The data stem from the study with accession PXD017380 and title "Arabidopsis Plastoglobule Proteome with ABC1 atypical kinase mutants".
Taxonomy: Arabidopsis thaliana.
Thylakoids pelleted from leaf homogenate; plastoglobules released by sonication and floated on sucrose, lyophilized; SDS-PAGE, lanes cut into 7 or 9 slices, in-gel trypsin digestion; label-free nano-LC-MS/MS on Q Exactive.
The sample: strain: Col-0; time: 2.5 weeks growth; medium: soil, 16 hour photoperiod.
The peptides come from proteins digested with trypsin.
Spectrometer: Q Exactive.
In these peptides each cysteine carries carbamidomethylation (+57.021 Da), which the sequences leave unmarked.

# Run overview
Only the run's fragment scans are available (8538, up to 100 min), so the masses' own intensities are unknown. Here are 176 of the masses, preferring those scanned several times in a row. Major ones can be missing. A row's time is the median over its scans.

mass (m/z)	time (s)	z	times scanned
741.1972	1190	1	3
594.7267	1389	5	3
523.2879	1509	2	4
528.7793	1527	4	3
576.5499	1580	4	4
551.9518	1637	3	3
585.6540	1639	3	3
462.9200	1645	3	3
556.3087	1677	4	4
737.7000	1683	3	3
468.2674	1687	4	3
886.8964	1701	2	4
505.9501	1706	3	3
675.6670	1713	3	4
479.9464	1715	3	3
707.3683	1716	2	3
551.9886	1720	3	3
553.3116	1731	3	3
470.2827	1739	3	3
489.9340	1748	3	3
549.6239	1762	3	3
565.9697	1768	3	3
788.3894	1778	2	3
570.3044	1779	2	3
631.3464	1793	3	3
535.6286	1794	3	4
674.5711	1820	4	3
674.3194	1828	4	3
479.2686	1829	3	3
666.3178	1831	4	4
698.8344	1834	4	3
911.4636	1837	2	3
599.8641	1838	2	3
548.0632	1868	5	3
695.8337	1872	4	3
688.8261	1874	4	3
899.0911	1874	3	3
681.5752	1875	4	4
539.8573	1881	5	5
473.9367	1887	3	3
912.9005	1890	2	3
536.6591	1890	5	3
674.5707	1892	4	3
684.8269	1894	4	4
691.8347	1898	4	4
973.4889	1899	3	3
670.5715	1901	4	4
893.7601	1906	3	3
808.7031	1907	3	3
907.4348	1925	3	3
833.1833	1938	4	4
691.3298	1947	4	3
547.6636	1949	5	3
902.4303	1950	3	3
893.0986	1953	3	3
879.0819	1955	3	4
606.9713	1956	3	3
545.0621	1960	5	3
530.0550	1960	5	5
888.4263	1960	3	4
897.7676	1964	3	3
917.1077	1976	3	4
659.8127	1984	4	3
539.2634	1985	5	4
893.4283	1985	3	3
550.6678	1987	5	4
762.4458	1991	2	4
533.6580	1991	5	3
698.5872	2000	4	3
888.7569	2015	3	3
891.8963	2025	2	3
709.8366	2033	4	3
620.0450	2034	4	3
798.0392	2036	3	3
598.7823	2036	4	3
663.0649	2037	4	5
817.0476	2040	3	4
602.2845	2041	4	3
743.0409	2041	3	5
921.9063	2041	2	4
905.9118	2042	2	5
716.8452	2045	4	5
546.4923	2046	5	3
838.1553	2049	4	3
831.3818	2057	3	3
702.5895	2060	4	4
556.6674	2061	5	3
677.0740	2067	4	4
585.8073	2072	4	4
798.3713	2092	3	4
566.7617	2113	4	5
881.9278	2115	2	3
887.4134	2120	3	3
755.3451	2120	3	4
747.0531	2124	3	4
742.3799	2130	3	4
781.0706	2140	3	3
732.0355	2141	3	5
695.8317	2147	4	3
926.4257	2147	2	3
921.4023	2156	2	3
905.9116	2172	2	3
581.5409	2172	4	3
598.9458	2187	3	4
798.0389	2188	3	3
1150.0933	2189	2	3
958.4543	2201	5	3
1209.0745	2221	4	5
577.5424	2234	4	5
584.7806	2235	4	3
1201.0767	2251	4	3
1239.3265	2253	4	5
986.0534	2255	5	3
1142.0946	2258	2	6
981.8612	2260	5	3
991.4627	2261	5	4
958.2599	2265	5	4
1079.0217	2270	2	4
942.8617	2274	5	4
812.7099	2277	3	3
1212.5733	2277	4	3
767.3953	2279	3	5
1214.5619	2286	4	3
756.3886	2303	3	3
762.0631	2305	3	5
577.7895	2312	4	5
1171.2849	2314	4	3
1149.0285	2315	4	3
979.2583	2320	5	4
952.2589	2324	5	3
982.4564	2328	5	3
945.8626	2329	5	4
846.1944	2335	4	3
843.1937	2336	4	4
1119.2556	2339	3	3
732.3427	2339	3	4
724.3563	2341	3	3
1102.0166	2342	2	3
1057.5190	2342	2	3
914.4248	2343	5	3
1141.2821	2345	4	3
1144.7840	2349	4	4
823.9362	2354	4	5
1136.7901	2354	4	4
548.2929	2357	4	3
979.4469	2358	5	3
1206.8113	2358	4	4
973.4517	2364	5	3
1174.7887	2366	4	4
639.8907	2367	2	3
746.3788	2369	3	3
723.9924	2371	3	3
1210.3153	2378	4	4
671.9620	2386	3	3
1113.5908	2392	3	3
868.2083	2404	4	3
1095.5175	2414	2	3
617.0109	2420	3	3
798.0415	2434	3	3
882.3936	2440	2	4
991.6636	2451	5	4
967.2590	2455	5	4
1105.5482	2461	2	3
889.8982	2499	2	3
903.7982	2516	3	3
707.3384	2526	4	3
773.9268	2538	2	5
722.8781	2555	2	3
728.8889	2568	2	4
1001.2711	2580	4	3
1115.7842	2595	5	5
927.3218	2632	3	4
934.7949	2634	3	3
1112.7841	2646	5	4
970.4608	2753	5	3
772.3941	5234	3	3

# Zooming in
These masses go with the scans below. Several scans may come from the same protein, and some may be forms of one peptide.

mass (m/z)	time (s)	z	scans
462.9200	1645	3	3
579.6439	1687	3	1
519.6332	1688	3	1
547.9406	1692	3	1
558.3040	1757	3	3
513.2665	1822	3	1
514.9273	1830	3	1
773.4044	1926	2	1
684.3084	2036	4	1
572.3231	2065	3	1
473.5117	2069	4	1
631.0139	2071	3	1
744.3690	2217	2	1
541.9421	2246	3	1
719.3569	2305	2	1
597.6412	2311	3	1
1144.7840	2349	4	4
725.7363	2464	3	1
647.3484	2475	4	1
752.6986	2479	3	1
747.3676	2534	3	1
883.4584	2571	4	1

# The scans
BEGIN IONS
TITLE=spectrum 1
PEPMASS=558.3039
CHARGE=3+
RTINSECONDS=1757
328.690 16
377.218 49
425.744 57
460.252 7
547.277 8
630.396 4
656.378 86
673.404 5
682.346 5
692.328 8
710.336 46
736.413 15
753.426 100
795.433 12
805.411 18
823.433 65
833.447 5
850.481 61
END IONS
Assigned peaks:
328.690	y6^2+
377.218	y7^2+
425.744	y8^2+
460.252	y4
547.277	b5
656.378	y6
682.346	a6
692.328	b6-H2O
710.336	b6
736.413	y7-NH3
753.426	y7
805.411	b7-H2O
823.433	b7
833.447	y8-NH3
850.481	y8
Likeliest peptide: KTTESYLPPPVEGVR
Estimated confidence: 90%
From: Protein ACTIVITY OF BC1 COMPLEX KINASE 7, chloroplastic (ABC1K7, B9DGY1)

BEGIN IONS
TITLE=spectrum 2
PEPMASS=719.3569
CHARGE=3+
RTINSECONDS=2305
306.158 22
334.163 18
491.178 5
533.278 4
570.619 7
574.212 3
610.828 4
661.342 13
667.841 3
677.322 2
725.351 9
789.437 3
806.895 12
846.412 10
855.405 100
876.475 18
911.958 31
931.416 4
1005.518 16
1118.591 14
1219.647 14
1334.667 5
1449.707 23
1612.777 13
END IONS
Assigned peaks:
306.158	a2
491.178	int PYDD
533.278	y4
661.342	y5
667.841	y11^2+
725.351	y12^2+
789.437	y6
806.895	y13^2+
846.412	y14-H2O^2+
855.405	y14^2+
876.475	y7
911.958	y15^2+
1005.518	y8
1118.591	y9
1219.647	y10
1334.667	y11
1449.707	y12
1612.777	y13
Likeliest peptide: WFLPYDDTLESKQATWR
Estimated confidence: 99%
From: Myrosinase 2 (TGG2, Q9C5C2)

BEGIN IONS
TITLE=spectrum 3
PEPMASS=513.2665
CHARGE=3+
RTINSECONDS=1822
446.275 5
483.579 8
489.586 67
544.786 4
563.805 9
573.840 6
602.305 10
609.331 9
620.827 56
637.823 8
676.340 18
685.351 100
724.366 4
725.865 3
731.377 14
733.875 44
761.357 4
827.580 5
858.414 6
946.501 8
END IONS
Assigned peaks:
446.275	y4
489.586	y12^3+
563.805	y9^2+
609.331	y5
620.827	y10^2+
676.340	y11-H2O^2+
685.351	y11^2+
724.366	y6
733.875	y12^2+
Likeliest peptide: APENFRVDYAISR
Estimated confidence: 99%
From: Ferredoxin--NADP reductase, leaf isozyme 2, chloroplastic (LFNR2, Q8W493)

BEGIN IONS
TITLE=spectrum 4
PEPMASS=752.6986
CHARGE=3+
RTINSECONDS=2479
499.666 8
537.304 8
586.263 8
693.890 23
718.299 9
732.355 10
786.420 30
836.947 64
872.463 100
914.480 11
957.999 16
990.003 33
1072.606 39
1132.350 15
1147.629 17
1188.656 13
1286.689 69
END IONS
Assigned peaks:
786.420	y14^2+
836.947	y15^2+
872.463	y16^2+
1072.606	y9
1286.689	y11
Likeliest peptide: DYSM[+15.9949]ATADVVDAEVRELVEK
Estimated confidence: 90%
From: ATP-dependent zinc metalloprotease FTSH 5, chloroplastic (FTSH5, Q9FH02)

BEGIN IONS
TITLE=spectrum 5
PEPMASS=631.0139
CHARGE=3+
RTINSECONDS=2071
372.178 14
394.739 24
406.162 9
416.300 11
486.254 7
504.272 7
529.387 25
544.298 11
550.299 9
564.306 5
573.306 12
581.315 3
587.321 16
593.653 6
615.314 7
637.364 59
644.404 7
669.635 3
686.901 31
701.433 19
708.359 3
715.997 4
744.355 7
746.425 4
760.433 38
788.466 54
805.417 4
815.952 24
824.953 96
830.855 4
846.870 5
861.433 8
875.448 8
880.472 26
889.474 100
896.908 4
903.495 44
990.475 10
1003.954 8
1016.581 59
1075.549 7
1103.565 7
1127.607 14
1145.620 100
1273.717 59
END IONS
Assigned peaks:
372.178	b3
394.739	y7^2+
406.162	int EEF
416.300	y3
486.254	b8-NH3^2+
529.387	y4
564.306	y10-H2O^2+
615.314	b11-H2O^2+
637.364	y11^2+
644.404	y5
686.901	y12^2+
701.433	y6
760.433	y13^2+
788.466	y7
815.952	y14-H2O^2+
824.953	y14^2+
875.448	b7
880.472	y15-H2O^2+
889.474	y15^2+
903.495	y8
1016.581	y9
1103.565	b9
1127.607	y10-H2O
1145.620	y10
1273.717	y11
Likeliest peptide: IEEFVKELDSGDLKLR
Estimated confidence: 99%
From: Protein ACTIVITY OF BC1 COMPLEX KINASE 7, chloroplastic (ABC1K7, B9DGY1)

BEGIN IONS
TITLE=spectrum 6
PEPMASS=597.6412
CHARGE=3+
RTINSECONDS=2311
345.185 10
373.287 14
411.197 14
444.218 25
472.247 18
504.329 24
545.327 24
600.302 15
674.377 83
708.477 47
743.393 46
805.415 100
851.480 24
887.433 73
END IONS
Assigned peaks:
444.218	b7^2+
545.327	y5
674.377	y6
743.393	y13-H2O^2+
805.415	y7
887.433	b7
Likeliest peptide: TWQKDLDVMEELGVK
Estimated confidence: 90%
From: Myrosinase 2 (TGG2, Q9C5C2)

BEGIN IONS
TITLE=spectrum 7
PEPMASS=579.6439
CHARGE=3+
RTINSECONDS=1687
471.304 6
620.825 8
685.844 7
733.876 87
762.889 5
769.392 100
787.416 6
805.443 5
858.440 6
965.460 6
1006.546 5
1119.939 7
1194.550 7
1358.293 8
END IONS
Assigned peaks:
620.825	y10^2+
733.876	y12^2+
769.392	y13^2+
Likeliest peptide: AKAPENFRVDYAISR
Estimated confidence: 60%
From: Ferredoxin--NADP reductase, leaf isozyme 2, chloroplastic (LFNR2, Q8W493), if the peptide is right

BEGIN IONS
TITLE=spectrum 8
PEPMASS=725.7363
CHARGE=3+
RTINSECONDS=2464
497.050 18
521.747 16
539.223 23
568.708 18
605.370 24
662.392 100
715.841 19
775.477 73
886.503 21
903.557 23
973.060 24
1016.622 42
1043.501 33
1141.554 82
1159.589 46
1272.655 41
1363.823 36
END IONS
Assigned peaks:
605.370	y5
662.392	y6
775.477	y7
886.503	y8-NH3
973.060	y17^2+
1016.622	y9
1159.589	b10
Likeliest peptide: ETASWLRESVLQLGPTFIK
Estimated confidence: 90%
From: Protein ACTIVITY OF BC1 COMPLEX KINASE 7, chloroplastic (ABC1K7, B9DGY1)

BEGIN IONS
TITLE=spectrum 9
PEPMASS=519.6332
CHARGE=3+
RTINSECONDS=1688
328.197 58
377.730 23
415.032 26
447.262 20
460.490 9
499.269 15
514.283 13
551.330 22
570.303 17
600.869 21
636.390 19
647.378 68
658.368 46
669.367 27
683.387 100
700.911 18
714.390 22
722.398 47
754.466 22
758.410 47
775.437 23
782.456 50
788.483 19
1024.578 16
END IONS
Assigned peaks:
447.262	y4
499.269	b9^2+
570.303	b5
600.869	y11^2+
647.378	y6
658.368	y12^2+
683.387	b6
722.398	y13^2+
754.466	a7
758.410	y7-NH3
775.437	y7
782.456	b7
Likeliest peptide: LQDRGIVQSINVSK
Estimated confidence: 99%
From: Alternative NAD(P)H-ubiquinone oxidoreductase C1, chloroplastic/mitochondrial (NDC1, Q8GXR9)

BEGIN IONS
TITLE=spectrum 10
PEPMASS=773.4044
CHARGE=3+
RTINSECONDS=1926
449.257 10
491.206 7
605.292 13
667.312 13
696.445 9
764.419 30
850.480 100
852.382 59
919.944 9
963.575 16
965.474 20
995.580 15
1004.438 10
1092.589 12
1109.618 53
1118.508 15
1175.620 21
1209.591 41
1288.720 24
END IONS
Assigned peaks:
605.292	y11^2+
667.312	y6
696.445	b7
852.382	y8
965.474	y9
995.580	b12
1092.589	b13-NH3
1109.618	b13
1209.591	y11
Likeliest peptide: KIGQVAVGGAGGNPFLGQSMSSQK
Estimated confidence: 90%
From: ATP-dependent zinc metalloprotease FTSH 5, chloroplastic (FTSH5, Q9FH02)

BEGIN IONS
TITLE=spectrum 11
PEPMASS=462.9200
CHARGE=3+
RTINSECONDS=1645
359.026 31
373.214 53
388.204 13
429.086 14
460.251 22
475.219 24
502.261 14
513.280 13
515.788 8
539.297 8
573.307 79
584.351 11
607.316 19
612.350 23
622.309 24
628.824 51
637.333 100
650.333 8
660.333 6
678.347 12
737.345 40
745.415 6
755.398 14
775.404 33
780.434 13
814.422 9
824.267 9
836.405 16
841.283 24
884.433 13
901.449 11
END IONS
Assigned peaks:
373.214	y3
388.204	y7^2+
513.280	b4
515.788	y9^2+
573.307	y10^2+
584.351	a5
607.316	y5
612.350	b5
628.824	y11-NH3^2+
637.333	y11^2+
660.333	y6-H2O
678.347	y6
775.404	y7
780.434	b7
Likeliest peptide: LQDRVPAFSPEK
Estimated confidence: 99%
From: Protein ACTIVITY OF BC1 COMPLEX KINASE 7, chloroplastic (ABC1K7, B9DGY1)

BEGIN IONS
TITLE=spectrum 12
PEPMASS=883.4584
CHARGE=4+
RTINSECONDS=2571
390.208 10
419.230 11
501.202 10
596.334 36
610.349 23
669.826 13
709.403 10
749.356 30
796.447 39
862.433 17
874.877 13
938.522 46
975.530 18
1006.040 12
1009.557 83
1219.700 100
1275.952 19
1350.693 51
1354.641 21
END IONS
Assigned peaks:
390.208	b3
596.334	y5
610.349	y12^2+
709.403	y6
796.447	y7
938.522	y9
1009.557	y10
1219.700	y12
1350.693	y24^2+
Likeliest peptide: FIEAELGAPISVMYKEFEEQPIAAASLGQVHR
Estimated confidence: 90%
From: Protein ACTIVITY OF BC1 COMPLEX KINASE 7, chloroplastic (ABC1K7, B9DGY1)

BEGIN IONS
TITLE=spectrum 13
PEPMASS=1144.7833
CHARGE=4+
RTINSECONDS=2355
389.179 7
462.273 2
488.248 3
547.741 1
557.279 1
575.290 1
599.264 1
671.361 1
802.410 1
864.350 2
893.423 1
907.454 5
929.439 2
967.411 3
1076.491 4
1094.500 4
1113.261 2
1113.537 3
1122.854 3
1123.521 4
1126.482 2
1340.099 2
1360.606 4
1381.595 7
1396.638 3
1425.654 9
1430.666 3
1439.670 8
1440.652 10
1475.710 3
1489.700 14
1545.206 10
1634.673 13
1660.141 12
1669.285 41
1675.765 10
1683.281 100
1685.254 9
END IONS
Assigned peaks: none
Likeliest peptide: unknown

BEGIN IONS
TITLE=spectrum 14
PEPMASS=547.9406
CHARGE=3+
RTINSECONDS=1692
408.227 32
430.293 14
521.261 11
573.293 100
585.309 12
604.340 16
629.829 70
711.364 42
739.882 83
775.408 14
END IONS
Assigned peaks:
408.227	y7^2+
430.293	y3
521.261	y9-NH3^2+
573.293	y10^2+
585.309	y5-NH3
629.829	y11^2+
711.364	y12^2+
739.882	y13^2+
Likeliest peptide: YGYLSQDNVGDVRR
Estimated confidence: 90%
From: Putative acyl-coenzyme A oxidase At3g06690 (At3g06690, P0CZ24) (or a close relative)

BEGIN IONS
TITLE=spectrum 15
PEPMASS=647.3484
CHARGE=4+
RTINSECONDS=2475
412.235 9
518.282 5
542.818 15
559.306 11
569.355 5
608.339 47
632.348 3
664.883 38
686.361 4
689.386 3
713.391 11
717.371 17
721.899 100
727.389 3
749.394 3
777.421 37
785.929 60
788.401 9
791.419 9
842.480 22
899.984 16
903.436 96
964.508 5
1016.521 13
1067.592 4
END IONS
Assigned peaks:
412.235	b4
542.818	y10^2+
559.306	b5
569.355	y5-NH3
608.339	y11^2+
664.883	y12^2+
686.361	b13^2+
713.391	y13-NH3^2+
717.371	b7
721.899	y13^2+
777.421	y14-NH3^2+
785.929	y14^2+
788.401	b8
842.480	y15^2+
899.984	y16^2+
903.436	b9
1016.521	b10
1067.592	y10-NH3
Likeliest peptide: RTPGFTGADLQNLMNEAAILAARR
Estimated confidence: 90%
From: ATP-dependent zinc metalloprotease FTSH 5, chloroplastic (FTSH5, Q9FH02) (or a close relative)

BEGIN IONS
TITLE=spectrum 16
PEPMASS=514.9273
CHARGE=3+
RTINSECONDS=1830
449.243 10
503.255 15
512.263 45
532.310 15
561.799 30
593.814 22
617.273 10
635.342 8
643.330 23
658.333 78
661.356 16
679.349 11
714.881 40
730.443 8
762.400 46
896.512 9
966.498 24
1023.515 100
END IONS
Assigned peaks:
503.255	y9-H2O^2+
512.263	y9^2+
532.310	y4
561.799	y10^2+
643.330	y11^2+
661.356	y5
762.400	y6
966.498	y8
1023.515	y9
Likeliest peptide: WAYVGGFTEEKQK
Estimated confidence: 99%
From: Protein ACTIVITY OF BC1 COMPLEX KINASE 7, chloroplastic (ABC1K7, B9DGY1)

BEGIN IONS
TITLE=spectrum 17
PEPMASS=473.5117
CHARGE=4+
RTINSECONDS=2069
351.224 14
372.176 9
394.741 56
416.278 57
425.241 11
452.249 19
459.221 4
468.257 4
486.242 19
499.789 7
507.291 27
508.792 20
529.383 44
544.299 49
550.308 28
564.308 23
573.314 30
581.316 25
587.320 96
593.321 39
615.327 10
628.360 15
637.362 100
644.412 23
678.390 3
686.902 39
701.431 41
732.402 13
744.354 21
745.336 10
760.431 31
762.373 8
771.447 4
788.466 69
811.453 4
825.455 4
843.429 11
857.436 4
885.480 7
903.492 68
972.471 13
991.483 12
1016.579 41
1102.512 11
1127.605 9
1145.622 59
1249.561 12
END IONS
The same neutral mass as scan 5, at another charge and at about the same time. Shared peaks include that scan's y7, y7^2+, y8, y9, y10, y11^2+, y12^2+ and y13^2+.
Assigned peaks:
351.224	y6^2+
372.176	b3
394.741	y7^2+
425.241	y11^3+
452.249	y8^2+
499.789	y9-H2O^2+
507.291	y13^3+
508.792	y9^2+
529.383	y4
550.308	y14^3+
564.308	y10-H2O^2+
573.314	y10^2+
593.321	y15^3+
628.360	y11-H2O^2+
637.362	y11^2+
644.412	y5
678.390	y12-NH3^2+
686.902	y12^2+
701.431	y6
760.431	y13^2+
771.447	y7-NH3
788.466	y7
857.436	b7-H2O
885.480	y8-H2O
903.492	y8
1016.579	y9
1127.605	y10-H2O
1145.622	y10
Likeliest peptide: IEEFVKELDSGDLKLR
Estimated confidence: 99%
From: Protein ACTIVITY OF BC1 COMPLEX KINASE 7, chloroplastic (ABC1K7, B9DGY1)

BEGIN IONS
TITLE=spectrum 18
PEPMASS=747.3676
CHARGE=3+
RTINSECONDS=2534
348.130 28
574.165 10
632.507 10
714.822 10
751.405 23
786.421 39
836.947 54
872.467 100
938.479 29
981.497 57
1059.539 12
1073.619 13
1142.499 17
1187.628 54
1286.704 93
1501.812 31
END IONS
Relative to scan 4, this peptide measures about 15.99 Da lighter. The peaks in common include that scan's y11, y14^2+, y15^2+ and y16^2+.
Assigned peaks:
786.421	y14^2+
836.947	y15^2+
872.467	y16^2+
981.497	y18^2+
1187.628	y10
1286.704	y11
Likeliest peptide: DYSMATADVVDAEVRELVEK
Estimated confidence: 90%
From: ATP-dependent zinc metalloprotease FTSH 5, chloroplastic (FTSH5, Q9FH02)

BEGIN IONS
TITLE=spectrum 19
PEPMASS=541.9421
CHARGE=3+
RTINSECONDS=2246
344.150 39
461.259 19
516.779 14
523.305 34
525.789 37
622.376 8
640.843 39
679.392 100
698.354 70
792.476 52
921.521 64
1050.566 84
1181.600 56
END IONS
Assigned peaks:
344.150	b3
461.259	y8^2+
516.779	y9-H2O^2+
523.305	y4
525.789	y9^2+
622.376	y5
640.843	y11^2+
679.392	y6
698.354	y12^2+
792.476	y7
921.521	y8
1050.566	y9
1181.600	y10
Likeliest peptide: DLDVMEELGVKGYR
Estimated confidence: 99%
From: Myrosinase 2 (TGG2, Q9C5C2)

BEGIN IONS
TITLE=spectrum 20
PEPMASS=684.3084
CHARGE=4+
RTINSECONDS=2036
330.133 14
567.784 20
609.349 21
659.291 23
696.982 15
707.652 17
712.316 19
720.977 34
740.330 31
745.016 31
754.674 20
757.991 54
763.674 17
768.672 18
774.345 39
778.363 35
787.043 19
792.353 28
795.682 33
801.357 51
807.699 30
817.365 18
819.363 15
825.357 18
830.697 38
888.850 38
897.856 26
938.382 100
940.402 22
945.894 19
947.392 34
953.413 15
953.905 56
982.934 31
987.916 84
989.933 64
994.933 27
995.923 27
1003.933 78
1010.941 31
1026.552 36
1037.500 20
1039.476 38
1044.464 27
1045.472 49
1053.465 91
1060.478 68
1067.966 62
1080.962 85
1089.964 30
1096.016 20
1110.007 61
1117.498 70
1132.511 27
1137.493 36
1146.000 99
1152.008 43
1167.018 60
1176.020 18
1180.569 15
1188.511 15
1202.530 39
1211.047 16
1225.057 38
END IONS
Assigned peaks: none
Likeliest peptide: unassigned

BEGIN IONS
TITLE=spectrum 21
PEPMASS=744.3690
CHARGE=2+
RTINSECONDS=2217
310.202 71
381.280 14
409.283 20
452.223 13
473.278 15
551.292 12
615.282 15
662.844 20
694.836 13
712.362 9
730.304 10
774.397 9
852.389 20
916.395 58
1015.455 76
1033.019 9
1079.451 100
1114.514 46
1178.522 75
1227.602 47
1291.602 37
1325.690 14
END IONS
Assigned peaks:
409.283	b4
452.223	y4
473.278	int PLVY
615.282	y5
694.836	y11^2+
730.304	y6
852.389	y7-CH4SO
916.395	y7
1015.455	y8-CH4SO
1079.451	y8
1178.522	y9
1227.602	y10-CH4SO
1291.602	y10
Likeliest peptide: VPLVYWDYSAM[+15.9949]K
Estimated confidence: 99%
From: Protein ACTIVITY OF BC1 COMPLEX KINASE 7, chloroplastic (ABC1K7, B9DGY1)

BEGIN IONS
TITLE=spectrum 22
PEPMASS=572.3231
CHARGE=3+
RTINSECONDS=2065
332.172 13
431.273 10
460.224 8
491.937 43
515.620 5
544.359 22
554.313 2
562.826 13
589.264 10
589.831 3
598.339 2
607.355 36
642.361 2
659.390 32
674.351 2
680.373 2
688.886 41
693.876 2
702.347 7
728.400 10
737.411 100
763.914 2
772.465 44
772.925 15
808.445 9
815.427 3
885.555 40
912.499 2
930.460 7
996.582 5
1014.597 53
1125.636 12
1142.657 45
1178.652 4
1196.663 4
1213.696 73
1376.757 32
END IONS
Assigned peaks:
431.273	y3
460.224	int PYAQ
515.620	y13^3+
544.359	y4
562.826	y9-H2O^2+
589.264	int PYAQE
598.339	y10-H2O^2+
607.355	y10^2+
642.361	y5-NH3
659.390	y5
680.373	y11-NH3^2+
688.886	y11^2+
702.347	int PYAQEL
728.400	y12-H2O^2+
737.411	y12^2+
763.914	y13-H2O^2+
772.465	y6
772.925	y13^2+
808.445	y14^2+
885.555	y7
996.582	y8-H2O
1014.597	y8
1125.636	y9-NH3
1142.657	y9
1196.663	y10-NH3
1213.696	y10
1376.757	y11
Likeliest peptide: VAAPYAQELLDLKQR
Estimated confidence: 99%
From: Protein ACTIVITY OF BC1 COMPLEX KINASE 7, chloroplastic (ABC1K7, B9DGY1)

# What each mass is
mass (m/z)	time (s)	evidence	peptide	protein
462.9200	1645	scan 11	LQDRVPAFSPEK	ABC1K7
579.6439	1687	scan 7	AKAPENFRVDYAISR (uncertain)	LFNR2, if the peptide is right
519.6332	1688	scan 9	LQDRGIVQSINVSK	NDC1
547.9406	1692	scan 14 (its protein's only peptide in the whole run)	YGYLSQDNVGDVRR	At3g06690 (or a close relative) (rests on one peptide)
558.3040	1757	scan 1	KTTESYLPPPVEGVR	ABC1K7
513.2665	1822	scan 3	APENFRVDYAISR	LFNR2
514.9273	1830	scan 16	WAYVGGFTEEKQK	ABC1K7
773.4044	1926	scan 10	KIGQVAVGGAGGNPFLGQSMSSQK	FTSH5
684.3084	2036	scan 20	not assigned	-
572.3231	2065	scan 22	VAAPYAQELLDLKQR	ABC1K7
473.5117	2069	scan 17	IEEFVKELDSGDLKLR	ABC1K7
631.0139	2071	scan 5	IEEFVKELDSGDLKLR	ABC1K7
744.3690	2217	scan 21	VPLVYWDYSAM[+15.9949]K	ABC1K7
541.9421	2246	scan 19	DLDVMEELGVKGYR	TGG2
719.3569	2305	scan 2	WFLPYDDTLESKQATWR	TGG2
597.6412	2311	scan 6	TWQKDLDVMEELGVK	TGG2
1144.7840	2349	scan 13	not assigned	-
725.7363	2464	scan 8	ETASWLRESVLQLGPTFIK	ABC1K7
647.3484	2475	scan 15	RTPGFTGADLQNLMNEAAILAARR	FTSH5 (or a close relative)
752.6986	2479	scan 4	DYSM[+15.9949]ATADVVDAEVRELVEK	FTSH5
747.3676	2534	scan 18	DYSMATADVVDAEVRELVEK	FTSH5
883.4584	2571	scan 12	FIEAELGAPISVMYKEFEEQPIAAASLGQVHR	ABC1K7

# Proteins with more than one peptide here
- Scans 1, 5, 8, 11, 12, 16, 17, 21 and 22: 8 peptides of Protein ACTIVITY OF BC1 COMPLEX KINASE 7, chloroplastic (ABC1K7, B9DGY1). These scans cover residues 115-129, 171-183, 188-206, 229-240, 244-275, 361-372, 558-572 and 604-619 of its 695 residues.
- Scans 2, 6 and 19: 3 peptides of Myrosinase 2 (TGG2, Q9C5C2). These scans cover residues 108-125 and 290-306 of its 547 residues.
- Scans 4, 10, 15 and 18: 3 peptides of ATP-dependent zinc metalloprotease FTSH 5, chloroplastic (FTSH5, Q9FH02). These scans cover residues 450-473 and 613-656 of its 704 residues. 1 of the peptides could also come from a close relative.